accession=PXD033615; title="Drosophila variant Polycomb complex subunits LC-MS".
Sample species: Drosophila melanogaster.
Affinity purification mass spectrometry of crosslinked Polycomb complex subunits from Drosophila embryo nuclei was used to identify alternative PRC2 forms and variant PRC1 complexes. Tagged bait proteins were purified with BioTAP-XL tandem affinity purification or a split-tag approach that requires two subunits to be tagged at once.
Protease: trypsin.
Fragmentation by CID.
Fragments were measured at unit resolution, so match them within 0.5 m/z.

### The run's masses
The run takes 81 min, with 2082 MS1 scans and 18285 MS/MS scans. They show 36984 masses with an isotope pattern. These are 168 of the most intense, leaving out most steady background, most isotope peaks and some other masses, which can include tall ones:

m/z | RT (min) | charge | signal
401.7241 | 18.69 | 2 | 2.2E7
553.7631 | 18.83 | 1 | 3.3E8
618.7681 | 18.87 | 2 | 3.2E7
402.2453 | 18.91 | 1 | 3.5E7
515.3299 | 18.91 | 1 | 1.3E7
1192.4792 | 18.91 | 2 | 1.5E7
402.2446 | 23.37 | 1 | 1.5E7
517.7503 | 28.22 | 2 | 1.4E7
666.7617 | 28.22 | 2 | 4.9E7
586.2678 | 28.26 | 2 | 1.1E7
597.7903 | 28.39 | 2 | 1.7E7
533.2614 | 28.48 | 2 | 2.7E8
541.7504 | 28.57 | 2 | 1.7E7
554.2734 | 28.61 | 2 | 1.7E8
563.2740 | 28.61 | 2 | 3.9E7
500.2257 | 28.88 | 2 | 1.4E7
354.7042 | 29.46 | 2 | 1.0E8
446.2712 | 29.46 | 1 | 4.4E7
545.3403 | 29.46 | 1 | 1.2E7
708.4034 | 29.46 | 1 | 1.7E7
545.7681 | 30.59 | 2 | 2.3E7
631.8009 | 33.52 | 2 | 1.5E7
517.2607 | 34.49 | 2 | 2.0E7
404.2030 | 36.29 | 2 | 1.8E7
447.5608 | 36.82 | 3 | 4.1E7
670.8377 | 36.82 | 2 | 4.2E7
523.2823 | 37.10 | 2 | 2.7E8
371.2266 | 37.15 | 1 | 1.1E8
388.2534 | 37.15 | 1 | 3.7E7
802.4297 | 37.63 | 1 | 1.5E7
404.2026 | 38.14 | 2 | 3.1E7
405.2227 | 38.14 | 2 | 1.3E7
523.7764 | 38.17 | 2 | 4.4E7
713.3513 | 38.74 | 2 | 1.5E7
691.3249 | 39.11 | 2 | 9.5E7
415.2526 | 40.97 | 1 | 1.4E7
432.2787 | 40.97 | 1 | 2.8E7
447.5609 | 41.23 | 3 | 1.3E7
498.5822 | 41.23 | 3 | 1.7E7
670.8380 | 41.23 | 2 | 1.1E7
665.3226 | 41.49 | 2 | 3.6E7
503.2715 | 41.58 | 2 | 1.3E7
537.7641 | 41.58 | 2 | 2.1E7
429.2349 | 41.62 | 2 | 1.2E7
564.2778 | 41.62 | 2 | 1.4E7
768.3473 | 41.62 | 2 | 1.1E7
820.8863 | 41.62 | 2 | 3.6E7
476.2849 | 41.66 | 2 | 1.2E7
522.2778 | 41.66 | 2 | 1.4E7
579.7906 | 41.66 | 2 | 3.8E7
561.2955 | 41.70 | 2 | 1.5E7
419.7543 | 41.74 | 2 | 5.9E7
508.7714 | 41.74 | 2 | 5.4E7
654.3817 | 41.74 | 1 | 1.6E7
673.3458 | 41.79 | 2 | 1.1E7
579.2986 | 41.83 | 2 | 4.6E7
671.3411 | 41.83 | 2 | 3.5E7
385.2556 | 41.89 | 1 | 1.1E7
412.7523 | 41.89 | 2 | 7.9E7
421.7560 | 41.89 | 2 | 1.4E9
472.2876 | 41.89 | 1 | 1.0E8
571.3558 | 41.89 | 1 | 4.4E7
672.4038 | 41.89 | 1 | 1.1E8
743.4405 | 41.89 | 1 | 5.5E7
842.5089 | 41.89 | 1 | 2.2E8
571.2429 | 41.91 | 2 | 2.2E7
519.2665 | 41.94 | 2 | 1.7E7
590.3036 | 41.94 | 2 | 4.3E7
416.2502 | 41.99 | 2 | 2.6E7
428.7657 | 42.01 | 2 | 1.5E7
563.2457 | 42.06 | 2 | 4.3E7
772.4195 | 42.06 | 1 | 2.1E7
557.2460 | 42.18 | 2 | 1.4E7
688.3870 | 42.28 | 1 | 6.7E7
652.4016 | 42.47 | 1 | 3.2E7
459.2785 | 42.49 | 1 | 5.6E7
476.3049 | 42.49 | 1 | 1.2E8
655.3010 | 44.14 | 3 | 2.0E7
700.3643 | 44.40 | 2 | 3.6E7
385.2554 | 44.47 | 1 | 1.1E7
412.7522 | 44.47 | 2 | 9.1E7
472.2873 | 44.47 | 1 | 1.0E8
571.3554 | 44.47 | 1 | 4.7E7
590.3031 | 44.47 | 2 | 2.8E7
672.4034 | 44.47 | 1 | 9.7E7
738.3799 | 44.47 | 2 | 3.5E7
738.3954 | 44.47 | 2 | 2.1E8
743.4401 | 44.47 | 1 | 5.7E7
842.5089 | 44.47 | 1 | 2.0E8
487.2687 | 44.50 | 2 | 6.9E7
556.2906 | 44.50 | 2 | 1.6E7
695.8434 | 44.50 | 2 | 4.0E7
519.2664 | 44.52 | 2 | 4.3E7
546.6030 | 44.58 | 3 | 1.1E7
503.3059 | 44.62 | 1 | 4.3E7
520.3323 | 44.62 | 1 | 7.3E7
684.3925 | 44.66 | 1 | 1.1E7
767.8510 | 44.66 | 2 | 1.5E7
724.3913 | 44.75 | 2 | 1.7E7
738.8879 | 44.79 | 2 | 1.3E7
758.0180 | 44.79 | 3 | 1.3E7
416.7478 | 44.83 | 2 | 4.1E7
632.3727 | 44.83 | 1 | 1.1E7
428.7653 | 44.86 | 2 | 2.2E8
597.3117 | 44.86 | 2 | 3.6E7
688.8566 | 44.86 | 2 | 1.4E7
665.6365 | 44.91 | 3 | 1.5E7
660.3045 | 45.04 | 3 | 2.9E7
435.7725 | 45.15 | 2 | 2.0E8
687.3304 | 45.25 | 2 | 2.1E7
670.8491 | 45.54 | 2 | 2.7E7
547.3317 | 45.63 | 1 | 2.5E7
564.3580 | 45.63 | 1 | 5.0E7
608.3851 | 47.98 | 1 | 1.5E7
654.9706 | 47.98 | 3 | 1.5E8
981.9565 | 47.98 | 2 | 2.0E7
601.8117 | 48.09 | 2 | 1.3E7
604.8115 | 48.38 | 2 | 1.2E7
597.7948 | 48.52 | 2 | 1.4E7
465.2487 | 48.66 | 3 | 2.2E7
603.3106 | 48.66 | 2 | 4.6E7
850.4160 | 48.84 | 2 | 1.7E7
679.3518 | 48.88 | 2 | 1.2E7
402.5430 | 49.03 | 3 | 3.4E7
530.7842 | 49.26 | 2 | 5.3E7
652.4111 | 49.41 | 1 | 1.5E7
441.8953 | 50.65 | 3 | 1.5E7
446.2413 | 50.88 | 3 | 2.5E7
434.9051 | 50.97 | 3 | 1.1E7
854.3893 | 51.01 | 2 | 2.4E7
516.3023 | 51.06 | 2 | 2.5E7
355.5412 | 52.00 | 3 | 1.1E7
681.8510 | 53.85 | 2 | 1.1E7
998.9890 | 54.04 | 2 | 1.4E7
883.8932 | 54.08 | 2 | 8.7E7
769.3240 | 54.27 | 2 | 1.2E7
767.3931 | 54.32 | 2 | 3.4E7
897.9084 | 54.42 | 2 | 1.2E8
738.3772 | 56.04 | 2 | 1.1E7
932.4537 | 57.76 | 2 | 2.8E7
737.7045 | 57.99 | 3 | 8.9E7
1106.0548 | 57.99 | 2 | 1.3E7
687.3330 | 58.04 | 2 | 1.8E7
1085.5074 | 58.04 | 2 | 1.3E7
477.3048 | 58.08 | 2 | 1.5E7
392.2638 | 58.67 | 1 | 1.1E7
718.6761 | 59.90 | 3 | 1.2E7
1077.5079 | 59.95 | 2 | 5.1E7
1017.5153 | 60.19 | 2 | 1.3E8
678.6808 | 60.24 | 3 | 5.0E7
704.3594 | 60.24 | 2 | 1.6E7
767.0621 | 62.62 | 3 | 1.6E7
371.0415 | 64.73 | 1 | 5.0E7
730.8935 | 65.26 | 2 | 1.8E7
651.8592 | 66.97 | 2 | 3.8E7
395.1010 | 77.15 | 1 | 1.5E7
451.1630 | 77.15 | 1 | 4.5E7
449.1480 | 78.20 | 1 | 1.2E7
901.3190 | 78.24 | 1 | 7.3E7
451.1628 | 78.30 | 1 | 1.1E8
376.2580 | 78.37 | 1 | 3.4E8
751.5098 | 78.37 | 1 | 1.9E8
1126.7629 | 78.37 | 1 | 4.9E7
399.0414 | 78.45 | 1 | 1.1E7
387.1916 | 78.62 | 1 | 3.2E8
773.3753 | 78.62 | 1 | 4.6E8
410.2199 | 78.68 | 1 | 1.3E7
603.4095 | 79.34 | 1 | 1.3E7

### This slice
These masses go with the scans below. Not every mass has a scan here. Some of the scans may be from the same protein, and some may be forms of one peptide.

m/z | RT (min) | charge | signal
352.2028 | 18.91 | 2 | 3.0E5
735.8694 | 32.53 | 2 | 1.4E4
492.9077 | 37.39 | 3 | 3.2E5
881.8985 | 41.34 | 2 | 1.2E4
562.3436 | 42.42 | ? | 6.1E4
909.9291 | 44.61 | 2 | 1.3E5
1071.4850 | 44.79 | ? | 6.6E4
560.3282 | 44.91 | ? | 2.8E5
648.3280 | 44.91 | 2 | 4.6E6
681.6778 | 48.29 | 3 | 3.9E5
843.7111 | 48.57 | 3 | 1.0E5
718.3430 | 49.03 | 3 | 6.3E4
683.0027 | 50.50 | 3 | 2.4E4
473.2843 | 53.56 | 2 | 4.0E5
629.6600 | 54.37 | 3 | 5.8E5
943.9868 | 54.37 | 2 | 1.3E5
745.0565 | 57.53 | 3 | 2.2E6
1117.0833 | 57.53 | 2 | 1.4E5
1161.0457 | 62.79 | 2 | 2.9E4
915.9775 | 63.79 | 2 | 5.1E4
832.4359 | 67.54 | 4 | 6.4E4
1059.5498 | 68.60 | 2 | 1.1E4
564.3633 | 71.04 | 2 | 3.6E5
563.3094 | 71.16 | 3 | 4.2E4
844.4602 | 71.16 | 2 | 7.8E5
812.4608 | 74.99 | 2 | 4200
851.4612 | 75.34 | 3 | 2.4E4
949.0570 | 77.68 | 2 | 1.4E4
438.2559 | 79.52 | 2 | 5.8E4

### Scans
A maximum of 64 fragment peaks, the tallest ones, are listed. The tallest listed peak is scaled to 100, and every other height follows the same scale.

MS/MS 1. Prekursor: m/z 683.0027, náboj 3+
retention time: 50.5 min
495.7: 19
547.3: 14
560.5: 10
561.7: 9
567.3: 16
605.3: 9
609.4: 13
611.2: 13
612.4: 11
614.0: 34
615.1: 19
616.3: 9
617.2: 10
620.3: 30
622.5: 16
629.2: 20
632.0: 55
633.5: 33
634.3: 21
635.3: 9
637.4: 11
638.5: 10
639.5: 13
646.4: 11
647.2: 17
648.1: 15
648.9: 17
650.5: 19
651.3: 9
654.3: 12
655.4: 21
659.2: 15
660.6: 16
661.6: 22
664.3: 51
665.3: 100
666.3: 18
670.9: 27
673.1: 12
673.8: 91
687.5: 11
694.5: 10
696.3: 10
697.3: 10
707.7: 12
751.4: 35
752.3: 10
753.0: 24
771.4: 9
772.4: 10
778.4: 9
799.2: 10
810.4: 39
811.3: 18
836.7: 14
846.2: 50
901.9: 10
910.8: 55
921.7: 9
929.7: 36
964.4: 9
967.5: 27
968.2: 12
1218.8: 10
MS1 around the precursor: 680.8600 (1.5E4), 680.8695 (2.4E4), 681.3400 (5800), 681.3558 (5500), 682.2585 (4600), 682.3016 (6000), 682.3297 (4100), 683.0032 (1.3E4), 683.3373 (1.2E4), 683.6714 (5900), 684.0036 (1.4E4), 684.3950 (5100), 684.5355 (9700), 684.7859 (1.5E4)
Peptide call: INEADLEGKSPEEVEM[Oxidation]LK
Est. probability: 0.99
Source protein: U4/U6.U5 small nuclear ribonucleoprotein 27 kDa protein (ytr, Q8I7W6)
Peak labels: y11^2 at 632.0; b12-H2O^2 at 633.5; y12^2 at 696.3; y13^2 at 753.0; y14^2 at 810.4; y15^2 at 846.2; y16^2 at 910.8; y17^2 at 967.5

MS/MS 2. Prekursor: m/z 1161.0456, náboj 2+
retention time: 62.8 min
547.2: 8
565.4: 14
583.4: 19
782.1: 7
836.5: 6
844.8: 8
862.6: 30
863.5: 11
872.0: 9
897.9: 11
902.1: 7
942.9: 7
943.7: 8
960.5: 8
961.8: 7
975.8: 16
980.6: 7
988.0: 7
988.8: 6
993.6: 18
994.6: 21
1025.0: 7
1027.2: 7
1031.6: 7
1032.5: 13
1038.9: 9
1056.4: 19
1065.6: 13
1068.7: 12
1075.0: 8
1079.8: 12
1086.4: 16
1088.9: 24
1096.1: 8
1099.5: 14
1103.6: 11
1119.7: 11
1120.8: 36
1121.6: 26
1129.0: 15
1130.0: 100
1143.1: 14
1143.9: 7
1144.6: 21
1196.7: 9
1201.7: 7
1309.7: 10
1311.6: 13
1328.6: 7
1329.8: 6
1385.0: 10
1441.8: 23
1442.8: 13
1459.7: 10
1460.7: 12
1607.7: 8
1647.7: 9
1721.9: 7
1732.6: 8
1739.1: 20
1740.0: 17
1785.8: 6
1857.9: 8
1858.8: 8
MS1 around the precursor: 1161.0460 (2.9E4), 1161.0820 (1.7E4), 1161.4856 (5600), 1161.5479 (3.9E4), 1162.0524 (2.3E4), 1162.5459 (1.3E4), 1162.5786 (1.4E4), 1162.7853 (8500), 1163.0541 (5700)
Peptide call: no confident match

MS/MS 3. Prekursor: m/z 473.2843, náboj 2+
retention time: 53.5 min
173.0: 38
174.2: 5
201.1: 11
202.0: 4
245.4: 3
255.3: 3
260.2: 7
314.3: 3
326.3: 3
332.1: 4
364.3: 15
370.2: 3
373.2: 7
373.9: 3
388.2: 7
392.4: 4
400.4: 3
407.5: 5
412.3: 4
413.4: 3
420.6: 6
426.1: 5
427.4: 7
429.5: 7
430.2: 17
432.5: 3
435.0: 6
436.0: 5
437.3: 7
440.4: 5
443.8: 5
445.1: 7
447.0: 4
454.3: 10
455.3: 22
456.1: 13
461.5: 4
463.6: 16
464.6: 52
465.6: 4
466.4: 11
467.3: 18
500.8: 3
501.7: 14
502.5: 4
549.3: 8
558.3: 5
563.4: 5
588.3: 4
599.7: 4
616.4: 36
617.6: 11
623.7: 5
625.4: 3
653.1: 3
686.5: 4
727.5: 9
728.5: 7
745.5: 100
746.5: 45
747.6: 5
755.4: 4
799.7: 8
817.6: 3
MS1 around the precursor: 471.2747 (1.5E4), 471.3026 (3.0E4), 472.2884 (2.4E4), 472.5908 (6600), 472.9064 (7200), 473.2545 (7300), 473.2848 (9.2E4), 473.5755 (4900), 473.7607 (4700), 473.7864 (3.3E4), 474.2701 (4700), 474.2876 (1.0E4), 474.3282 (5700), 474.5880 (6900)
Peptide call: SLEDLKLK
Est. probability: 0.99
Peak labels: a2 at 173.0; b2 at 201.1; y2 at 260.2; y6-H2O^2 at 364.3; y3 at 388.2; y7^2 at 430.2; b4 at 445.1; precursor-H2O^2 at 464.6; y4 at 501.7; y4 isotope at 502.5; b5 at 558.3; y5 at 616.4; y5 isotope at 617.6; b6 at 686.5; y6-H2O at 727.5; y6 at 745.5; y6 isotope at 746.5; b7 at 799.7

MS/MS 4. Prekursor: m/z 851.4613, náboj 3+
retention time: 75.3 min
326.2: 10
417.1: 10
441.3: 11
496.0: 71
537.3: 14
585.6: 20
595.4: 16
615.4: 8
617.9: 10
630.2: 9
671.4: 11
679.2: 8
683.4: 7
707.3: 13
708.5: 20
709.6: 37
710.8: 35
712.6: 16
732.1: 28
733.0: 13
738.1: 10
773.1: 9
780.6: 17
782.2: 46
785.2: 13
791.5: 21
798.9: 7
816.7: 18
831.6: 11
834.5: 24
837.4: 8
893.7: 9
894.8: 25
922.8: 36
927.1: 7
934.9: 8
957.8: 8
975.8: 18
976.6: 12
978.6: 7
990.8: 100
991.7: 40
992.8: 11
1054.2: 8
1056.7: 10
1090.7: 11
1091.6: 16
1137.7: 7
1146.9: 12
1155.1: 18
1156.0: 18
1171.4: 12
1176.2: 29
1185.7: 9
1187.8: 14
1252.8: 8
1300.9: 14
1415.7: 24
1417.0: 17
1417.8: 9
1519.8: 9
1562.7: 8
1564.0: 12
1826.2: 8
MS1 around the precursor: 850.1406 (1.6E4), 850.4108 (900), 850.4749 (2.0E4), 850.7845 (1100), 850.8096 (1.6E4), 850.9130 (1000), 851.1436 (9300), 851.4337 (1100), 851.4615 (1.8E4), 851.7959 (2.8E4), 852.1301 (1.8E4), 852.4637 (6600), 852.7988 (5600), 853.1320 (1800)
Peptide call: IVAFQDAETDPIDFPIAPALAIPK
Est. probability: 0.90
Source protein: Acetyl-CoA acetyltransferase 1, isoform A (Acat1, Q9W3N9)
Peak labels: y10^2 at 496.0; y6-NH3 at 595.4; y13^2 at 683.4; b13^2 at 708.5; y7 at 709.6; y14^2 at 732.1; b14-H2O^2 at 773.1; y8 at 780.6; b14^2 at 782.2; y9 at 893.7; b17^2 at 922.8; y10 at 990.8; y10 isotope at 991.7; b20-H2O^2 at 1054.2; b10 at 1090.7; y11 at 1137.7; b22^2 at 1155.1; b11 at 1187.8; y12 at 1252.8; b12 at 1300.9; b13 at 1415.7; b14 at 1562.7

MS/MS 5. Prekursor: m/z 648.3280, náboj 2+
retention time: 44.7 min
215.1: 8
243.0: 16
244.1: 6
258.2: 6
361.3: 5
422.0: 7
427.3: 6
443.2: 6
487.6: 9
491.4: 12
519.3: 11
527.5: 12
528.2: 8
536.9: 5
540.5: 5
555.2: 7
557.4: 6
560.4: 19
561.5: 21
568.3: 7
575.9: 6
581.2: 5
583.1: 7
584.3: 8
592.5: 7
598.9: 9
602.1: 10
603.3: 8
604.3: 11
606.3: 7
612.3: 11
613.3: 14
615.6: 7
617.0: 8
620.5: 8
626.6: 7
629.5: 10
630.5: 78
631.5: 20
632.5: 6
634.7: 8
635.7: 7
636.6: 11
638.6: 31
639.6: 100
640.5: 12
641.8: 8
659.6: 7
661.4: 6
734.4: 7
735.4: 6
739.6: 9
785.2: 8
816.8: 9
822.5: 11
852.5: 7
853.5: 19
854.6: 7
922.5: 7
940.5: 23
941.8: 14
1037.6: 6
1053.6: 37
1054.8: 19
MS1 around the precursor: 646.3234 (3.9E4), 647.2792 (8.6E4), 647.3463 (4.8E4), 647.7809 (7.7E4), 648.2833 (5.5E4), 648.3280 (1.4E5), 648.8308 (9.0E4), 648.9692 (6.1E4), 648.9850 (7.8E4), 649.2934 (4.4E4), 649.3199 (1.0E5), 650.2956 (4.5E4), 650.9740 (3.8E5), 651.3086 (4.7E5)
Peptide call: IELSNTFSQEK
Est. probability: 0.99
Source protein: Polycomb protein esc (esc, Q24338)
Peak labels: a2 at 215.1; b2 at 243.0; y2-H2O at 258.2; y7^2 at 427.3; b4 at 443.2; y4 at 491.4; y9^2 at 527.5; b5 at 557.4; y5 at 638.6; precursor-H2O^2 at 639.6; y6 at 739.6; y7 at 853.5; y7 isotope at 854.6; y8-H2O at 922.5; y8 at 940.5; y9 at 1053.6

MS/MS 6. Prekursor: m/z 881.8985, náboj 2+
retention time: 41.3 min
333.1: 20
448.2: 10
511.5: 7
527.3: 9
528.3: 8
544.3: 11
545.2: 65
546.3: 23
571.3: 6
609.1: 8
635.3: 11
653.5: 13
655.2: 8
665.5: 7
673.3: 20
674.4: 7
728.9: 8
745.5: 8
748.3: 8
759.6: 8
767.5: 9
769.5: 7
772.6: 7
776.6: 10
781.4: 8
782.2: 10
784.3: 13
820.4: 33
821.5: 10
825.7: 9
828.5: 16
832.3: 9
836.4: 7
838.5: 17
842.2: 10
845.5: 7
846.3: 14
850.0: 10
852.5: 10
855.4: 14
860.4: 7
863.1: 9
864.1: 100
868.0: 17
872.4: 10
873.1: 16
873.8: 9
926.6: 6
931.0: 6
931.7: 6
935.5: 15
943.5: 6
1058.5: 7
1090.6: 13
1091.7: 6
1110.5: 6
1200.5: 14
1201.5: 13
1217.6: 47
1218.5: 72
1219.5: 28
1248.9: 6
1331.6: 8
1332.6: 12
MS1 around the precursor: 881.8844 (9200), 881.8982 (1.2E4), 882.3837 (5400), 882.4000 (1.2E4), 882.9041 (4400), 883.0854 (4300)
Peptide call: VTTEDPANDFQPN[Deamidated]TGR
Est. probability: 0.95
Source protein: Pyruvate carboxylase (Pcb, Q0E9E2)
Peak labels: y3 at 333.1; y4 at 448.2; y5-H2O at 527.3; y5 at 545.2; b5 at 546.3; y6 at 673.3; y6 isotope at 674.4; y7 at 820.4; y7 isotope at 821.5; b8 at 828.5; y15^2 at 832.3; precursor-H2O^2 at 873.1; y8 at 935.5; b9 at 943.5; b10 at 1090.6; b10 isotope at 1091.7; b11-H2O or y11-NH3 at 1200.5; y11 at 1217.6; b11 at 1218.5; b11 isotope at 1219.5; y12 at 1332.6

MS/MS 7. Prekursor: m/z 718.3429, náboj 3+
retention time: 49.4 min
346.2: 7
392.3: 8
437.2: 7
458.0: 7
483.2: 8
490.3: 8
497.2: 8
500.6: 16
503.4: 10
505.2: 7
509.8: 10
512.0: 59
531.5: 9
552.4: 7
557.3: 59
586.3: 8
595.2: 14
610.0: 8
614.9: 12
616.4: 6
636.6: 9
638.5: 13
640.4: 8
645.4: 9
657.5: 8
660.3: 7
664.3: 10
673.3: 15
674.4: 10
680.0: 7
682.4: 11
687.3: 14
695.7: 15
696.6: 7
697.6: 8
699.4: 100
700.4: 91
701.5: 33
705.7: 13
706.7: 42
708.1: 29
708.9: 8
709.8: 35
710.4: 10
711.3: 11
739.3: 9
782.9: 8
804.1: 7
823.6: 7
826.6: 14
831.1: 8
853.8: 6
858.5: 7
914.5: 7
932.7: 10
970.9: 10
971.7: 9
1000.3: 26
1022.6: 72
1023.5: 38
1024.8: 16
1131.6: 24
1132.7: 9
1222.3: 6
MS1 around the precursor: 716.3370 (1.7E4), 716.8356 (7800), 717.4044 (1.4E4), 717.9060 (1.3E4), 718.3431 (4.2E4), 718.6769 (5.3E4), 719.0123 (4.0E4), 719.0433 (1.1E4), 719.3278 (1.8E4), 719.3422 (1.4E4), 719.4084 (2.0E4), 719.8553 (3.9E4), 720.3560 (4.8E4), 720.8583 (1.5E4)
Peptide call: RTTDAEQDTIPVSGSTGFDR
Est. probability: 0.99
Source protein: Heterochromatin protein 1 (Su(var)205, P05205)
Peak labels: y3 at 437.2; b9^2 at 509.8; y10^2 at 512.0; b10-H2O^2 at 557.3; y5 at 595.2; y12-H2O^2 at 610.0; b11^2 at 614.9; b12^2 or y6-H2O at 664.3; y6 at 682.4; b13^2 at 708.1; y7 at 739.3; b18^2 at 932.7; y10 at 1022.6; y10 isotope at 1023.5; b10 at 1131.6; b10 isotope at 1132.7

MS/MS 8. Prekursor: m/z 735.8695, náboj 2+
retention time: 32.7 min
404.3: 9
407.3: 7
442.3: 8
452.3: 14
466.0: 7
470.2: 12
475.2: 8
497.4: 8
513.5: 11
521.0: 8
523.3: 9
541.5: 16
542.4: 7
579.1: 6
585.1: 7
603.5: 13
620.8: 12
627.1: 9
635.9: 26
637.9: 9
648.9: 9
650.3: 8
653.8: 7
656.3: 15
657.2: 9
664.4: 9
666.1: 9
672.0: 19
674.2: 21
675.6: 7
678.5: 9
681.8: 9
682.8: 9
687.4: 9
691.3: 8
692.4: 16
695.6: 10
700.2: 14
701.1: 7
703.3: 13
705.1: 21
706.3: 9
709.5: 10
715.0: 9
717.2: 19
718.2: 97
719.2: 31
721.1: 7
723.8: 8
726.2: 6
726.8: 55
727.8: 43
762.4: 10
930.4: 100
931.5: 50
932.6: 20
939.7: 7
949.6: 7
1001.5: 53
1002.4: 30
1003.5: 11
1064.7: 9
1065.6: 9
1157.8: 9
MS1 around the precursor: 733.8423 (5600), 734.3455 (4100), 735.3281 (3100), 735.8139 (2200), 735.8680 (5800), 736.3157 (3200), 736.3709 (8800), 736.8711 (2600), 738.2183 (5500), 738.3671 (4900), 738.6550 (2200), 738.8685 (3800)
Peptide call: EAIGVAPAGGSGSGGAGR
Est. probability: 0.90
Source protein: U4/U6.U5 small nuclear ribonucleoprotein 27 kDa protein (ytr, Q8I7W6)
Peak labels: a5 at 442.3; b5 at 470.2; b6-H2O at 523.3; y16^2 at 635.9; b8-H2O at 691.3; b8 at 709.5; precursor-H2O^2 at 726.8; y10 at 762.4; y12 at 930.4; y12 isotope at 931.5; b12-H2O at 949.6; y13 at 1001.5; y13 isotope at 1002.4

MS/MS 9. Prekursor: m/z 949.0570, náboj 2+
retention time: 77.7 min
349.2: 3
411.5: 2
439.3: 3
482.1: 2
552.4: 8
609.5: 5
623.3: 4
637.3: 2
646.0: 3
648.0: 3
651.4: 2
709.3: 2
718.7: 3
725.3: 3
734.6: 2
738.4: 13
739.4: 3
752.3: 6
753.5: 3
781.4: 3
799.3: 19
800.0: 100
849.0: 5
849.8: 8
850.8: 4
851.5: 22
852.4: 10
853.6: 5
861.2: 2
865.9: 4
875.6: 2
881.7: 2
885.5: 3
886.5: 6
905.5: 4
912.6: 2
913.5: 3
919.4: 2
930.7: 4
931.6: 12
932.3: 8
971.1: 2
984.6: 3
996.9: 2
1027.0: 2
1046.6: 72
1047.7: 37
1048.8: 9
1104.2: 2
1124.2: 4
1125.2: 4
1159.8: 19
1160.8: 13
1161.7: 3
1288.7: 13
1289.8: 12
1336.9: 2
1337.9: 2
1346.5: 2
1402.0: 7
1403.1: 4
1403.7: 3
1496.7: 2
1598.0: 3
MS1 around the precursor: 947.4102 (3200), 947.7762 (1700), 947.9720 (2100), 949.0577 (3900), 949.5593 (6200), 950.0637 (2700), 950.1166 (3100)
Peptide call: AEVPVLEIPQFLVITTK
Est. probability: 0.99
Source protein: Su(Var)2-HP2, isoform A (Su(var)2-HP2, A1Z9S6)
Peak labels: y3 at 349.2; b6 at 609.5; b7 at 738.4; b7 isotope at 739.4; y14^2 at 799.3; y15^2 at 849.0; b8 at 851.5; b8 isotope at 852.4; y8-H2O at 931.6; y9 at 1046.6; y9 isotope at 1047.7; y10 at 1159.8; y10 isotope at 1160.8; y11 at 1288.7; y11 isotope at 1289.8; b12 at 1336.9; b12 isotope at 1337.9; y12 at 1402.0; y12 isotope at 1403.1; y14 at 1598.0

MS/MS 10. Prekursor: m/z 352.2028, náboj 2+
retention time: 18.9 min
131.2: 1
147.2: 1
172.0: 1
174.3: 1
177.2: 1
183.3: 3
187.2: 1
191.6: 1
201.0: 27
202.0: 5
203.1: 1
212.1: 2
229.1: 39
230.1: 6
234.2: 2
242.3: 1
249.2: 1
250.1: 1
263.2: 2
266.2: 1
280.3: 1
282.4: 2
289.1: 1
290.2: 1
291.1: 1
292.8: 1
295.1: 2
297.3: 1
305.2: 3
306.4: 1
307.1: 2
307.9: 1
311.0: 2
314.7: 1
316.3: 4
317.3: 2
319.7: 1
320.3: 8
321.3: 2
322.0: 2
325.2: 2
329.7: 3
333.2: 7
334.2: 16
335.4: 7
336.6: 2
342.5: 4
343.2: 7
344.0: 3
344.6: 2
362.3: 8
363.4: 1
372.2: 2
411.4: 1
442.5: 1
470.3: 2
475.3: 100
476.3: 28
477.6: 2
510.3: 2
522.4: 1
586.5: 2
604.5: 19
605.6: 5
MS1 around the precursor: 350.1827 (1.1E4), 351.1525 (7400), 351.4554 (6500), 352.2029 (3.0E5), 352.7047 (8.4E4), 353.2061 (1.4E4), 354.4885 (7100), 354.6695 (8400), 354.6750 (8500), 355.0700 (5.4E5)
Peptide call: DLIGASK
Est. probability: 0.99
Source protein: Unc-13, isoform E (unc-13, H9XVP2)
Peak labels: a2 at 201.0; b2 at 229.1; y2 at 234.2; y3 at 305.2; precursor-H2O^2 at 343.2; y4 at 362.3; y4 isotope at 363.4; y5 at 475.3; y5 isotope at 476.3

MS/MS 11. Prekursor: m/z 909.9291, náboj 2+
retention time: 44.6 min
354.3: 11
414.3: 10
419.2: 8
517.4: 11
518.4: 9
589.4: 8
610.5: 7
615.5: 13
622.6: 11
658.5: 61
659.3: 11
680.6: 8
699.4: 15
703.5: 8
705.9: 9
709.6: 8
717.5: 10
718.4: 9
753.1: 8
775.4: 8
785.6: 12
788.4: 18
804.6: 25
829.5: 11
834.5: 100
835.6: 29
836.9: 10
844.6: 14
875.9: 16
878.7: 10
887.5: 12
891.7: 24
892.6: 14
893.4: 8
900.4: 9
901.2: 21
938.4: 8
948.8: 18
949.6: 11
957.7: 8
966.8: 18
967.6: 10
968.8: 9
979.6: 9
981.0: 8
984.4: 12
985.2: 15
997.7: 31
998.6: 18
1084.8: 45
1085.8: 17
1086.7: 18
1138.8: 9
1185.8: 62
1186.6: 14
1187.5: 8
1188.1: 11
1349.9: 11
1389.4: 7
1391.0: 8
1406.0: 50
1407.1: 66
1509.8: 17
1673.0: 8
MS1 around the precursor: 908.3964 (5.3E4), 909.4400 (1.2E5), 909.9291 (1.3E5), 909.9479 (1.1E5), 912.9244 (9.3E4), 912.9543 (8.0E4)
Peptide call: GAN[Deamidated]AVGYTSYPDNVVYK
Est. probability: 0.90
Source protein: Pyruvate carboxylase (Pcb, Q0E9E2)
Peak labels: b5 at 414.3; y5 at 622.6; y12^2 at 703.5; b8-H2O at 717.5; y13^2 at 753.1; b9-H2O at 804.6; y7 at 834.5; y7 isotope at 835.6; precursor-H2O^2 at 901.2; a10 at 957.7; y8-H2O at 979.6; y8 at 997.7; y8 isotope at 998.6; y9 at 1084.8; y9 isotope at 1085.8; y10 at 1185.8; y12 at 1406.0; b15 at 1509.8

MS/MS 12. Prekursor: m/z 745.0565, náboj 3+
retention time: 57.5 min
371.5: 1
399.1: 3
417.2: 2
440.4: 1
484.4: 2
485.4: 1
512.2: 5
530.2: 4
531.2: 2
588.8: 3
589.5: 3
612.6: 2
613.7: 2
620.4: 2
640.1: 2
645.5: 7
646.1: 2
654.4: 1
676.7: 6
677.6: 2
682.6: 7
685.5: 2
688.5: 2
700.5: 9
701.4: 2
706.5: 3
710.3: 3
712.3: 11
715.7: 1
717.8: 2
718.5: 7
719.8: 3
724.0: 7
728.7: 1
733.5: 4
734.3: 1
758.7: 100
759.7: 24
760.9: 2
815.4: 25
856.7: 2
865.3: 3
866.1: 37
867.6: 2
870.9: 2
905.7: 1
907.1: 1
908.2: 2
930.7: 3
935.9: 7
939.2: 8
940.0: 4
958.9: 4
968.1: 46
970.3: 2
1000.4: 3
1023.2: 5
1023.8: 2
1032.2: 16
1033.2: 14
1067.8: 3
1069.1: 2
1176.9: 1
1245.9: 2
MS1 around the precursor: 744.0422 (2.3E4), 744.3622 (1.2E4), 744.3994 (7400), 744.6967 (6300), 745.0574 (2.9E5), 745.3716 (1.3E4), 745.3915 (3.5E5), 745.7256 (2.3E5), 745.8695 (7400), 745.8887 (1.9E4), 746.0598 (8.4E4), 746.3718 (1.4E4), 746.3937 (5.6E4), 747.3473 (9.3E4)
Peptide call: VAEGM[Oxidation]TLPELGYTQDKIVPR
Est. probability: 0.99
Source protein: Pyruvate carboxylase (Pcb, Q0E9E2)
Peak labels: y10^2 at 588.8; b7-H2O at 700.5; b7-H2O isotope at 701.4; y19^3 at 712.3; b7 at 718.5; y13^2 at 758.7; b8 at 815.4; y16^2 at 939.2; y18^2 at 1032.2; y19^2 at 1067.8

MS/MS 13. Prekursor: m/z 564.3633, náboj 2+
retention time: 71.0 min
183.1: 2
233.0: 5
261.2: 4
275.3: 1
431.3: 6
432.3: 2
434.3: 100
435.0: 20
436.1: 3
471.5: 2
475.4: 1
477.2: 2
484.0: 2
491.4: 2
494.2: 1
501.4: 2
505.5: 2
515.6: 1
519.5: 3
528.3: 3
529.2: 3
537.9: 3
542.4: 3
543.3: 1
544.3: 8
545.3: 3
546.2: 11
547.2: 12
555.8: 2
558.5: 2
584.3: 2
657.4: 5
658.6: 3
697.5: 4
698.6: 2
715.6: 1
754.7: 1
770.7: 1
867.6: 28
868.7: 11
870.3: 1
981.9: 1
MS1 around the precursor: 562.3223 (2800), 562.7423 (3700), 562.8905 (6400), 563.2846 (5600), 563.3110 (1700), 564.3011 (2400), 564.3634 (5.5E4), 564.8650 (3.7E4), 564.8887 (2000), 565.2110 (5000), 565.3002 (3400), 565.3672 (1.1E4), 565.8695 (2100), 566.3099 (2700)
Peptide call: FLPILLGVGAK
Est. probability: 0.99
Source protein: LD17368p (Osi6, Q9XZ15)
Peak labels: a2 at 233.0; b2 at 261.2; y5 at 431.3; y5 isotope at 432.3; y9^2 at 434.3; y6 at 544.3; y6 isotope at 545.3; y7 at 657.4; y7 isotope at 658.6; b6 at 697.5; b6 isotope at 698.6; y9 at 867.6; y9 isotope at 868.7

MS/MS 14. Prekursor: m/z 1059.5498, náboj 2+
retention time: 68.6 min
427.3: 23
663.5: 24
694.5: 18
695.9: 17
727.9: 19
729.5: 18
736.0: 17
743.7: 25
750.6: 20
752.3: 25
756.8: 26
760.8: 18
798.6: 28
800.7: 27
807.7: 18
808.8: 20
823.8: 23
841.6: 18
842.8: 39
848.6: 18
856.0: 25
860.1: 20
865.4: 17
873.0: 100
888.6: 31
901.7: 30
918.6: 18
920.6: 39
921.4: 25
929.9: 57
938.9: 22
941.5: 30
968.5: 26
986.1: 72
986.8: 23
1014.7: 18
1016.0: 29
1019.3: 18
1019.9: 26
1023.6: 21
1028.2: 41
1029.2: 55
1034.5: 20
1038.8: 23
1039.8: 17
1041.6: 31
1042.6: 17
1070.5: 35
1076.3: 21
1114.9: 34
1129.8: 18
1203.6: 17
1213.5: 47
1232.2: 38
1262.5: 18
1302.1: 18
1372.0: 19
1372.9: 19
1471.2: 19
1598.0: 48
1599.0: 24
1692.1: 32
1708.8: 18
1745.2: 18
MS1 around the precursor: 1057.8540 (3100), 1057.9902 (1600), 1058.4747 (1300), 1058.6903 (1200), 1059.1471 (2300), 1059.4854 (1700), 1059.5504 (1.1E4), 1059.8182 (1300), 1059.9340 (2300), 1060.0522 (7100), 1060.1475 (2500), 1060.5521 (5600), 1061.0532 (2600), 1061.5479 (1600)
Peptide call: LEIAN[Deamidated]GTKLEGEDLIM[Oxidation]IIE
Est. probability: 0.95
Source protein: Pyruvate carboxylase (Pcb, Q0E9E2)
Peak labels: b4 at 427.3; y6-H2O at 729.5; b16^2 or y16-H2O^2 at 873.0; b17^2 or y17-H2O^2 at 929.9; b9 at 941.5; b18^2 at 986.1; b10 at 1070.5; b15 at 1598.0; b15 isotope at 1599.0; y15 at 1692.1

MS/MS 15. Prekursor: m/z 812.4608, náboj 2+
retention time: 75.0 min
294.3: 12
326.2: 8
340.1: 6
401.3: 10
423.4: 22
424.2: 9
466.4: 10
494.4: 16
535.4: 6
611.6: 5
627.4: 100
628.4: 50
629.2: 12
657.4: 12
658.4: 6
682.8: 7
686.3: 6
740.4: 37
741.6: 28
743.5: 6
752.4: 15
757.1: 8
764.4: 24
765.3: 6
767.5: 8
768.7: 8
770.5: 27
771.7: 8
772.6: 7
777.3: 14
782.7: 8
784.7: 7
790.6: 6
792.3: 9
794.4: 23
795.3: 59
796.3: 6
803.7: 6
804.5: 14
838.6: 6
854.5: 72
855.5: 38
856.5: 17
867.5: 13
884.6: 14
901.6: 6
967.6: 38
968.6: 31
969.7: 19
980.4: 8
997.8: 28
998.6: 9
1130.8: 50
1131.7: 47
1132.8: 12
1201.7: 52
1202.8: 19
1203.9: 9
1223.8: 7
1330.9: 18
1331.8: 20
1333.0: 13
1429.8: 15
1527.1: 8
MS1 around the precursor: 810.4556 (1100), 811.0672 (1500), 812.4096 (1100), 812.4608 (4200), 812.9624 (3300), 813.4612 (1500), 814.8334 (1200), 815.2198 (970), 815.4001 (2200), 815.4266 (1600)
Peptide call: PPVEAYLNIPELIR
Est. probability: 0.99
Source protein: Pyruvate carboxylase (Pcb, Q0E9E2)
Peak labels: b3 at 294.3; y3 at 401.3; b4 at 423.4; b4 isotope at 424.2; a5 at 466.4; b5 at 494.4; y5 at 627.4; y5 isotope at 628.4; b6 at 657.4; b6 isotope at 658.4; y6 at 740.4; b7-H2O at 752.4; y13^2 at 764.4; b7 at 770.5; b7 isotope at 771.7; precursor-H2O^2 at 803.7; y7 at 854.5; y7 isotope at 855.5; b8-NH3 at 867.5; b8 at 884.6; y8 at 967.6; b9-NH3 at 980.4; b9 at 997.8; b9 isotope at 998.6; y9 at 1130.8; y10 at 1201.7; y10 isotope at 1202.8; b11 at 1223.8; y11 at 1330.9; y12 at 1429.8; y13 at 1527.1

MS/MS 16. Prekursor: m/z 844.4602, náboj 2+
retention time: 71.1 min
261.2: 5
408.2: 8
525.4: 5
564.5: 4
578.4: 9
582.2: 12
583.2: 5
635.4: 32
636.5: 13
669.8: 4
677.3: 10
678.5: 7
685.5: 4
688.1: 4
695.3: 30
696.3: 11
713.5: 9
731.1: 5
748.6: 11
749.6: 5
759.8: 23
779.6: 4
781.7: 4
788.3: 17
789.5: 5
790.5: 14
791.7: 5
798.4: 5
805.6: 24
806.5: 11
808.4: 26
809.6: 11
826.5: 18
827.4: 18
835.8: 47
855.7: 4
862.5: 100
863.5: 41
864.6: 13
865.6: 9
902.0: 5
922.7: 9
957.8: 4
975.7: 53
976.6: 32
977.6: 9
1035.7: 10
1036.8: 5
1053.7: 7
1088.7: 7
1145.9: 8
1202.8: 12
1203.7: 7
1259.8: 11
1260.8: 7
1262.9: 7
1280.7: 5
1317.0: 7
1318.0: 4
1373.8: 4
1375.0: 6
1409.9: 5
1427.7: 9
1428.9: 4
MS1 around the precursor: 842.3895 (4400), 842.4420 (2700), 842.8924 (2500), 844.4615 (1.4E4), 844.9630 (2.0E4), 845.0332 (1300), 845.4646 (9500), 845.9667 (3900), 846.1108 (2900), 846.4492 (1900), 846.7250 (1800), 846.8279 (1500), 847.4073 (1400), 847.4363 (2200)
Peptide call: IGGSGGGGGLLGGLGGLFGGK
Est. probability: 0.99
Source protein: LD17368p (Osi6, Q9XZ15)
Peak labels: y3 at 261.2; y4 at 408.2; b8-H2O at 525.4; y6 at 578.4; b9-H2O at 582.2; b9-H2O isotope at 583.2; y7 at 635.4; y7 isotope at 636.5; a10 at 685.5; b10-H2O at 695.3; b10-H2O isotope at 696.3; b10 at 713.5; y18^2 at 731.1; y8 at 748.6; y8 isotope at 749.6; y19^2 at 759.8; y20^2 at 788.3; y9 at 805.6; y9 isotope at 806.5; b11-H2O at 808.4; b11 at 826.5; precursor-H2O^2 at 835.8; y10 at 862.5; y10 isotope at 863.5; y11 at 975.7; y11 isotope at 976.6; b14-H2O at 1035.7; b14-H2O isotope at 1036.8; b14 at 1053.7; y12 at 1088.7; y14 at 1202.8; y14 isotope at 1203.7; y15 at 1259.8; y15 isotope at 1260.8; b17 at 1280.7; y17 at 1373.8; b18-H2O at 1409.9; b18 at 1427.7; b18 isotope at 1428.9

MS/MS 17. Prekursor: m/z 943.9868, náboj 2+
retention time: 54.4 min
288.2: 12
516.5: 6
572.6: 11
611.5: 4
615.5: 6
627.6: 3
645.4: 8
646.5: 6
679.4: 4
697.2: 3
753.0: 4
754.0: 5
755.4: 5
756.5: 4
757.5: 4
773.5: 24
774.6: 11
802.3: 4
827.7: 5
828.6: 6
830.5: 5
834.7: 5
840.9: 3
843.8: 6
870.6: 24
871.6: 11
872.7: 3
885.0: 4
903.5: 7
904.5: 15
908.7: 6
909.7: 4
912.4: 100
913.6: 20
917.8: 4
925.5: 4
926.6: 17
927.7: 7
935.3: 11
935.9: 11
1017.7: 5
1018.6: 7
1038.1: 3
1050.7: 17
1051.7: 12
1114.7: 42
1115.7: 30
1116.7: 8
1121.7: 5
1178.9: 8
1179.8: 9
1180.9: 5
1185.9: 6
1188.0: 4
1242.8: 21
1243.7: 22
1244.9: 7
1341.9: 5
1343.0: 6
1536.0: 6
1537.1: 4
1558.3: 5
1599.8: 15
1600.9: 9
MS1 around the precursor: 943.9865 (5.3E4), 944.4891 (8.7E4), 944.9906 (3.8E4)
Peptide call: SNKSEVGAPM[Oxidation]PGTVIDIR
Est. probability: 0.99
Source protein: Pyruvate carboxylase (Pcb, Q0E9E2)
Peak labels: y2 at 288.2; y4 at 516.5; y5 at 615.5; b6 at 645.4; b8-H2O at 755.4; b8 or y7 at 773.5; y8 at 870.6; y8 isotope at 871.6; precursor-H2O^2 at 935.3; precursor-NH3^2 at 935.9; y9 at 1017.7; y10 at 1114.7; y10 isotope at 1115.7; y12 at 1242.8; y13 at 1341.9; b16 at 1599.8; b16 isotope at 1600.9

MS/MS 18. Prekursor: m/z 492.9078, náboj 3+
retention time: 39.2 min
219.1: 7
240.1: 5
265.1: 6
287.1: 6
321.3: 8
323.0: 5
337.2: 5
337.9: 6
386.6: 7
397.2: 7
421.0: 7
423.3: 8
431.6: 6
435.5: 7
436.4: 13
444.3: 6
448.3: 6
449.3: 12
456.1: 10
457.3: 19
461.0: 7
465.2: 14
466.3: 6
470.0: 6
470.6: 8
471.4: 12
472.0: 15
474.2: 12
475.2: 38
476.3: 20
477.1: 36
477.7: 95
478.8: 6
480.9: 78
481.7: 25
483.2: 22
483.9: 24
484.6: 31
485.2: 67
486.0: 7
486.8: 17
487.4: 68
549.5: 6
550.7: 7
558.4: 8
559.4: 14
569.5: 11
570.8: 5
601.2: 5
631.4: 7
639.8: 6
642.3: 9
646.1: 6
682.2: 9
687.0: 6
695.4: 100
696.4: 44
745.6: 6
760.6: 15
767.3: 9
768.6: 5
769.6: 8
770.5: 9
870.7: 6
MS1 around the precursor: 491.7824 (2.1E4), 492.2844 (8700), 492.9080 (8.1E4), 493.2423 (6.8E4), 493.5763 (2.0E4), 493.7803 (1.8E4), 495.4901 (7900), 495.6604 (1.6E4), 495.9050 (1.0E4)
Peptide call: no peptide assigned

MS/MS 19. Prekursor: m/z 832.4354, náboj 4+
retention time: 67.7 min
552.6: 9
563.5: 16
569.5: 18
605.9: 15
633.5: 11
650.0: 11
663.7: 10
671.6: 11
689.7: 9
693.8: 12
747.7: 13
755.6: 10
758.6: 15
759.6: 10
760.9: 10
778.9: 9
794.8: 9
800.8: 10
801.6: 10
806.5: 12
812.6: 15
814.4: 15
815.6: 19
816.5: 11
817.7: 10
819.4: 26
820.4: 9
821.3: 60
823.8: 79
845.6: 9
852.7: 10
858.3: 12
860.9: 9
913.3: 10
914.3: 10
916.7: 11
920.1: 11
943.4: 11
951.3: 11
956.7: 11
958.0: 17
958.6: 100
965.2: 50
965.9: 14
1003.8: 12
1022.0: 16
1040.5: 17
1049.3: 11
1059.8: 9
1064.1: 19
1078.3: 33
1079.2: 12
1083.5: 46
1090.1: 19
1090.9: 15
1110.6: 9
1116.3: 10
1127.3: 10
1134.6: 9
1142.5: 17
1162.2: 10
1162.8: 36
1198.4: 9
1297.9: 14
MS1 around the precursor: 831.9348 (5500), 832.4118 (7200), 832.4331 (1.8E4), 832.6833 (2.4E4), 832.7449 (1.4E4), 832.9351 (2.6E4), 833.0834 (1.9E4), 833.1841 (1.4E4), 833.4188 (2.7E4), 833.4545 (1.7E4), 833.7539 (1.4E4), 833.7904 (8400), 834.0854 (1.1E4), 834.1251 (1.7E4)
Peptide call: unidentified

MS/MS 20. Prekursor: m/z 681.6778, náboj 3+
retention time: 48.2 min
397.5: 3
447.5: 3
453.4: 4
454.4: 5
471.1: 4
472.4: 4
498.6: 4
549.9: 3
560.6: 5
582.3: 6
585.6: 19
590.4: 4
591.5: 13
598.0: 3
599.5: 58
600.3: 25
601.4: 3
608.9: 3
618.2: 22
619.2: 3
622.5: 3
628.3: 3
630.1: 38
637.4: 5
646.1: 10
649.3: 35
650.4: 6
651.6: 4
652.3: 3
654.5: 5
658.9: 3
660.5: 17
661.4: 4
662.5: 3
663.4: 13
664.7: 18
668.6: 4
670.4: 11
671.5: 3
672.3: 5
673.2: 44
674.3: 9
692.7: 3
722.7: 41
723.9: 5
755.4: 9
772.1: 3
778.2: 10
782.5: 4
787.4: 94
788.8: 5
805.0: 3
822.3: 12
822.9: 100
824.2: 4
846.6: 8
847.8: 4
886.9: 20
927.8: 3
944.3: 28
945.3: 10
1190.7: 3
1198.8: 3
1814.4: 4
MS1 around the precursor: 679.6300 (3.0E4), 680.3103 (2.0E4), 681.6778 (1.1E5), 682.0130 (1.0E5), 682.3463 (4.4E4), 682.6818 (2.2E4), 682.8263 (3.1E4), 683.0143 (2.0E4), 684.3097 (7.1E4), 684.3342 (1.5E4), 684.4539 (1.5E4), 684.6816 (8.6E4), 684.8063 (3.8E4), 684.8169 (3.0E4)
Peptide call: GVDQAEM[Oxidation]VPSSVANEKIPR
Est. probability: 0.90
Source protein: Heterochromatin protein 1 (Su(var)205, P05205)
Peak labels: b5 at 471.1; b6-H2O at 582.3; y16-H2O^3 or y16-NH3^3 at 585.6; y11-H2O^2 at 590.4; y16^3 at 591.5; y11^2 at 599.5; b12^2 at 608.9; y17^3 at 630.1; y12^2 at 649.3; y13^2 at 722.7; y14-H2O^2 at 778.2; y15^2 at 822.3; b8 at 846.6; y16^2 or b17^2 at 886.9; y17^2 at 944.3

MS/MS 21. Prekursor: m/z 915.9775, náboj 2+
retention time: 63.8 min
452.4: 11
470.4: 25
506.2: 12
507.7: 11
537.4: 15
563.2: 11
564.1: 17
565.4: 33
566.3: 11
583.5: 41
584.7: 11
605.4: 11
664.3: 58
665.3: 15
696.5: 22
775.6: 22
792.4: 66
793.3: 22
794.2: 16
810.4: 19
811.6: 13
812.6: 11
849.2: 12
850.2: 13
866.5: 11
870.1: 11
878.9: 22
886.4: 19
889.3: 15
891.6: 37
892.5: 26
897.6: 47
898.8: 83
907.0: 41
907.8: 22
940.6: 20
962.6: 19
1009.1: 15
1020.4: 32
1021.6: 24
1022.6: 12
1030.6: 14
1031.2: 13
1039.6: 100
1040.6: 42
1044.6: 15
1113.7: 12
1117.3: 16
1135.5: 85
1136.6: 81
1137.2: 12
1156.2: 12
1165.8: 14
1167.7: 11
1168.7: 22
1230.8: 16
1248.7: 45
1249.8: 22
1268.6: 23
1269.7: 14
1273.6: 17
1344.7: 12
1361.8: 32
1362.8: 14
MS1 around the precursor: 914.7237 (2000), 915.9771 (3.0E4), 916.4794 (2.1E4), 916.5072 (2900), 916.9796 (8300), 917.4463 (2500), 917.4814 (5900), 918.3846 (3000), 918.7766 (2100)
Peptide call: N[Deamidated]GIALLIDEVQTGGGSTGK
Est. probability: 0.95
Source protein: (S)-3-amino-2-methylpropionate transaminase (Gabat, Q8MYV0)
Peak labels: b5-H2O at 452.4; b5 at 470.4; y6 at 506.2; y7 at 563.2; b6-H2O at 565.4; b6 at 583.5; y8 at 664.3; y8 isotope at 665.3; b7 at 696.5; y9 at 792.4; y9 isotope at 793.3; y10 at 891.6; y10 isotope at 892.5; precursor-H2O^2 at 907.0; b9 at 940.6; y11 at 1020.4; b10 at 1039.6; b10 isotope at 1040.6; y12 at 1135.5; b11 at 1167.7; y13 at 1248.7; y13 isotope at 1249.8; b12 at 1268.6; b12 isotope at 1269.7; y14 at 1361.8; y14 isotope at 1362.8

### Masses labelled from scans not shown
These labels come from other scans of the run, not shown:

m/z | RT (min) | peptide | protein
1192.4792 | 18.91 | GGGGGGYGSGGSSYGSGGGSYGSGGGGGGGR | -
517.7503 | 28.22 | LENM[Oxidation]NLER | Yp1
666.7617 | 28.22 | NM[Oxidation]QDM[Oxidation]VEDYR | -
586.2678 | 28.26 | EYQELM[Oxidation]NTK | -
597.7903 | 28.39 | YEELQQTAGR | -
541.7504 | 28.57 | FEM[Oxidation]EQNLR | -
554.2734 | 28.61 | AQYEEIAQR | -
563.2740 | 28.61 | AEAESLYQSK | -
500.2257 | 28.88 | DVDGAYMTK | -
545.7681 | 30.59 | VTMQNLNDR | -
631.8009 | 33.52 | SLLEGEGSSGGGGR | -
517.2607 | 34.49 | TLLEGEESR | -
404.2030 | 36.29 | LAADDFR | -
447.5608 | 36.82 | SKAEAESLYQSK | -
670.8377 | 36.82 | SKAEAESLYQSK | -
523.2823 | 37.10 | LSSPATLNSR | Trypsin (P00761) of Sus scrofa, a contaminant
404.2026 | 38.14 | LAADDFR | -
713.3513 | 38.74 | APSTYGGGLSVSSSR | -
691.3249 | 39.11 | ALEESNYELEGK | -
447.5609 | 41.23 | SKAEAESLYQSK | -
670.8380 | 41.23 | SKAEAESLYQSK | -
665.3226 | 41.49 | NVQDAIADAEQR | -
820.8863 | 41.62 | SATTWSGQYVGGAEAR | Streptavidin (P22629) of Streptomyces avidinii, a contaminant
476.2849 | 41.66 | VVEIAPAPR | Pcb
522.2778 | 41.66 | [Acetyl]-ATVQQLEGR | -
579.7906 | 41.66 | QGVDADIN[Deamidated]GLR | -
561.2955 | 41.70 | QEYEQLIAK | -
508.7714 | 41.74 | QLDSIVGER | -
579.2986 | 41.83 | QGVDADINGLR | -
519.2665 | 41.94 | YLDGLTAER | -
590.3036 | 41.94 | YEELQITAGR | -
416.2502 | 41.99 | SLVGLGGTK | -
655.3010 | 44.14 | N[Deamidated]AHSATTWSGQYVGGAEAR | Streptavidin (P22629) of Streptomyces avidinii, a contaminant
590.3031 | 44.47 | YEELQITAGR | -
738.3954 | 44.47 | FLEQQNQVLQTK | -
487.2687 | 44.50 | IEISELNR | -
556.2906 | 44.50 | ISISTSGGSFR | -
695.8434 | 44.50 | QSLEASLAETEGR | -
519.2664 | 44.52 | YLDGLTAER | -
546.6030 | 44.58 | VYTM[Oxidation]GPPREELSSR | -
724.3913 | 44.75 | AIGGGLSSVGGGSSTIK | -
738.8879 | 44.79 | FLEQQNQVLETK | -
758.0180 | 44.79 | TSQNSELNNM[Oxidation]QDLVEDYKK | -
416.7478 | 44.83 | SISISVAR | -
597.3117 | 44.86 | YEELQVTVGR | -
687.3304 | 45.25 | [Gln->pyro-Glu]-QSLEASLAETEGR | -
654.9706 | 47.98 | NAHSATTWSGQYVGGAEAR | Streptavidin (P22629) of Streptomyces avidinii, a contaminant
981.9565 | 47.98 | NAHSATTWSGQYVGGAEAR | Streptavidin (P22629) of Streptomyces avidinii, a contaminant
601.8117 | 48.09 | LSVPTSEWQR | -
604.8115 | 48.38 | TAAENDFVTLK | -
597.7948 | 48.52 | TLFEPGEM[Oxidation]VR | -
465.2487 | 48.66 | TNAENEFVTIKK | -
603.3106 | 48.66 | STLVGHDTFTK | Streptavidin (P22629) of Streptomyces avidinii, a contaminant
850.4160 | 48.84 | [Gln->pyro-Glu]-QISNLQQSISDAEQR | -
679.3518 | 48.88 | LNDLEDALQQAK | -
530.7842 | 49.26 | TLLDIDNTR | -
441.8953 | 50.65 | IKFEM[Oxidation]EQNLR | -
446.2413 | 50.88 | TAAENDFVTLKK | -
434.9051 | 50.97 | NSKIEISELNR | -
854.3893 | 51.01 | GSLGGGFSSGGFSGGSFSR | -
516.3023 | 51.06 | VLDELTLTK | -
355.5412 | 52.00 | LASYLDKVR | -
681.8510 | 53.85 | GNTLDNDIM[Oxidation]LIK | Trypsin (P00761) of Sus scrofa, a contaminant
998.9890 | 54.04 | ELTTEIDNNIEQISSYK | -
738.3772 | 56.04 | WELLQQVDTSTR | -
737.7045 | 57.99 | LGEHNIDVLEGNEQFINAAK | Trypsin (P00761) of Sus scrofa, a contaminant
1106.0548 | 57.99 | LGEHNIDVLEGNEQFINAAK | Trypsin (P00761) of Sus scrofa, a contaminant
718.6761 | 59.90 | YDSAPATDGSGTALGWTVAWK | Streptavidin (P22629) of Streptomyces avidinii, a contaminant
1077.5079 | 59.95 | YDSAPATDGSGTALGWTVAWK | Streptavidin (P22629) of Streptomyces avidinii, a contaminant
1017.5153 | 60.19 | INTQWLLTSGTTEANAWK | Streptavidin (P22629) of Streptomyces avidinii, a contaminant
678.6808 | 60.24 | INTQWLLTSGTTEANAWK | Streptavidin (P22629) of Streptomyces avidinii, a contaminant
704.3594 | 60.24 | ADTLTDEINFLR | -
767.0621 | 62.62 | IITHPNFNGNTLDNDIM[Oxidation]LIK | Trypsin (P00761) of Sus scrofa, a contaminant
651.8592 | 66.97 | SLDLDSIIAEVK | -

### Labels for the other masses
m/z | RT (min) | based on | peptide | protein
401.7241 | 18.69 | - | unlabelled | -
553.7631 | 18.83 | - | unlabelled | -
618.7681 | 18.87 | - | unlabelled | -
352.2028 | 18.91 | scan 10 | DLIGASK | unc-13
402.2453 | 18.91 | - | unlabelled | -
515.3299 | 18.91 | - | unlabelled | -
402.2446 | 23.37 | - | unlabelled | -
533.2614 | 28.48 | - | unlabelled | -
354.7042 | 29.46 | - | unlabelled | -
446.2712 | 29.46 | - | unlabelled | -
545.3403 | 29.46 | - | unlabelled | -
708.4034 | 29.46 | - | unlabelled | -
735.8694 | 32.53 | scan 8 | EAIGVAPAGGSGSGGAGR | ytr
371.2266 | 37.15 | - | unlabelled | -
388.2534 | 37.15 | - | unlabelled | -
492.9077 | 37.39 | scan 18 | unlabelled | -
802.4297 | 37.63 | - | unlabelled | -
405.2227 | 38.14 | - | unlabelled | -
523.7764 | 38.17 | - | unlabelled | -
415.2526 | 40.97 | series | probably a PEG-type polymer or detergent, one of a series with steps of C2H4O | -
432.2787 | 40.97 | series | probably a PEG-type polymer or detergent, one of a series with steps of C2H4O | -
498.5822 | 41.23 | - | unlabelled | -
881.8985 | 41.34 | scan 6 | VTTEDPANDFQPN[Deamidated]TGR | Pcb
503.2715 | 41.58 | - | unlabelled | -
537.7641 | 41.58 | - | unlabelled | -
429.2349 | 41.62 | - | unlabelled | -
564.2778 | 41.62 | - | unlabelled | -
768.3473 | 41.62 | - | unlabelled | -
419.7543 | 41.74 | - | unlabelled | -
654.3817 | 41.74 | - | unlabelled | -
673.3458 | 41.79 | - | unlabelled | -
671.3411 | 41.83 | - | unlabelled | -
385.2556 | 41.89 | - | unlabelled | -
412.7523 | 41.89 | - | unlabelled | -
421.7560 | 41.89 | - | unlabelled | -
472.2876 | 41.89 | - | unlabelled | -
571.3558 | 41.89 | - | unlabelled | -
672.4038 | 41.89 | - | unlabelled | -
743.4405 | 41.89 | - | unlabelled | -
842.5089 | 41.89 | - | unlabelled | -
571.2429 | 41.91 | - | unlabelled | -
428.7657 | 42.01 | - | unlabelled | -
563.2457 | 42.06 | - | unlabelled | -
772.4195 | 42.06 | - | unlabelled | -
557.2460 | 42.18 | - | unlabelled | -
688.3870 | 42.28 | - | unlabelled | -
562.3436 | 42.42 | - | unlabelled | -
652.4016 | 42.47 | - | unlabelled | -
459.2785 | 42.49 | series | probably a PEG-type polymer or detergent, one of a series with steps of C2H4O | -
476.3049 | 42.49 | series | probably a PEG-type polymer or detergent, one of a series with steps of C2H4O | -
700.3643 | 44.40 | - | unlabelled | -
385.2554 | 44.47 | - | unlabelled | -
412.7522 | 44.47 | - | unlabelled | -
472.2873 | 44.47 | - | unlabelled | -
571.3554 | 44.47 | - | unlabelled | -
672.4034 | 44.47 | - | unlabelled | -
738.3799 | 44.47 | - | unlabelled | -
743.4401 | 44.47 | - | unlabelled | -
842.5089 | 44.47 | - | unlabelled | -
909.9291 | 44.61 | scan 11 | GAN[Deamidated]AVGYTSYPDNVVYK | Pcb
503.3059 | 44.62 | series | probably a PEG-type polymer or detergent, one of a series with steps of C2H4O | -
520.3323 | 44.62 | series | probably a PEG-type polymer or detergent, one of a series with steps of C2H4O | -
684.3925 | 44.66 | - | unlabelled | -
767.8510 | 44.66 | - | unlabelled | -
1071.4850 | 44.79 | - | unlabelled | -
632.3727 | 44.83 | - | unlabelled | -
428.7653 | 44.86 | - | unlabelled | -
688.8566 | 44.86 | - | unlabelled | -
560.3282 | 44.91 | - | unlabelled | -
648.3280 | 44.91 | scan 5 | IELSNTFSQEK | esc
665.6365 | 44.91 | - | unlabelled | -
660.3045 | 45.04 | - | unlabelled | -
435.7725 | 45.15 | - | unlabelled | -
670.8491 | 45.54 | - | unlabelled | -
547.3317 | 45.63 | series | probably a PEG-type polymer or detergent, one of a series with steps of C2H4O | -
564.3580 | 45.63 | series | probably a PEG-type polymer or detergent, one of a series with steps of C2H4O | -
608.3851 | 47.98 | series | probably a PEG-type polymer or detergent, one of a series with steps of C2H4O | -
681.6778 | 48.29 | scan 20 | GVDQAEM[Oxidation]VPSSVANEKIPR | Su(var)205
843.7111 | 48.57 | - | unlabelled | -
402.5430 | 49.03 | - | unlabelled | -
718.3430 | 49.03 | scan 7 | RTTDAEQDTIPVSGSTGFDR | Su(var)205
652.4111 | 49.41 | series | probably a PEG-type polymer or detergent, one of a series with steps of C2H4O | -
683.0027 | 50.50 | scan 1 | INEADLEGKSPEEVEM[Oxidation]LK | ytr
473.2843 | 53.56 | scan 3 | SLEDLKLK | -
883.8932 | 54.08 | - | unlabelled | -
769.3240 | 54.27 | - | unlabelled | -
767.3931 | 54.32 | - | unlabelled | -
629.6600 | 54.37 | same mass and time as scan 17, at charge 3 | SNKSEVGAPM[Oxidation]PGTVIDIR | Pcb
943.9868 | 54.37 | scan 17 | SNKSEVGAPM[Oxidation]PGTVIDIR | Pcb
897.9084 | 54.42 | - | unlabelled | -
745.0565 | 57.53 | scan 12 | VAEGM[Oxidation]TLPELGYTQDKIVPR | Pcb
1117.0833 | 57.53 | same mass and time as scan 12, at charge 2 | VAEGM[Oxidation]TLPELGYTQDKIVPR | Pcb
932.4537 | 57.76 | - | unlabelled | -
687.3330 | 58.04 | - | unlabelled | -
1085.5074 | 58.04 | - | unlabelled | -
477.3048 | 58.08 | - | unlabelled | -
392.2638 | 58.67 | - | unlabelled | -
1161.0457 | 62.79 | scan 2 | unlabelled | -
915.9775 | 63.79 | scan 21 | N[Deamidated]GIALLIDEVQTGGGSTGK | Gabat
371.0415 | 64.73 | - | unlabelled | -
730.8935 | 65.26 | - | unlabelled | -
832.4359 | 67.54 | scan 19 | unlabelled | -
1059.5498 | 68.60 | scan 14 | LEIAN[Deamidated]GTKLEGEDLIM[Oxidation]IIE | Pcb
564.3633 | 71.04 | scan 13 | FLPILLGVGAK | Osi6
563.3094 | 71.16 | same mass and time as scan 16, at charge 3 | IGGSGGGGGLLGGLGGLFGGK | Osi6
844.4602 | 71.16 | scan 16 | IGGSGGGGGLLGGLGGLFGGK | Osi6
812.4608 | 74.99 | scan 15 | PPVEAYLNIPELIR | Pcb
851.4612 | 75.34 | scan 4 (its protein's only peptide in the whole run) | IVAFQDAETDPIDFPIAPALAIPK | Acat1 (rests on one peptide)
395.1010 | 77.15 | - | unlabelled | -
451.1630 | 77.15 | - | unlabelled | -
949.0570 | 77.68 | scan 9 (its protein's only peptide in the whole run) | AEVPVLEIPQFLVITTK | Su(var)2-HP2 (rests on one peptide)
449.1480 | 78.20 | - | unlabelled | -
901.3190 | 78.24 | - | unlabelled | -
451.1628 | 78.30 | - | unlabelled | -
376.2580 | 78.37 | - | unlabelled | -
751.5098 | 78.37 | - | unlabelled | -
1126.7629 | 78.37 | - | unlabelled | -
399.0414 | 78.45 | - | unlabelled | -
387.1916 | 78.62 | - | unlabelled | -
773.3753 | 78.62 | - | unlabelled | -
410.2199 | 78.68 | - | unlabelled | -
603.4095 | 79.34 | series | probably a PEG-type polymer or detergent, one of a series with steps of C2H4O | -
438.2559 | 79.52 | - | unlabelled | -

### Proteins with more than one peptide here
- Scans 1 and 8: 2 peptides of U4/U6.U5 small nuclear ribonucleoprotein 27 kDa protein (ytr, Q8I7W6). These scans cover residues 34-51 and 128-145 of its 194 residues.
- Scans 6, 11, 12, 14, 15 and 17: 6 peptides of Pyruvate carboxylase (Pcb, Q0E9E2). These scans cover residues 93-106, 353-372, 380-395, 664-680, 1126-1143 and 1179-1197 of its 1197 residues.
- Scans 7 and 20: 2 peptides of Heterochromatin protein 1 (Su(var)205, P05205). These scans cover residues 126-145 and 170-188 of its 206 residues.
- Scans 13 and 16: 2 peptides of LD17368p (Osi6, Q9XZ15). These scans cover residues 184-194 and 236-256 of its 312 residues.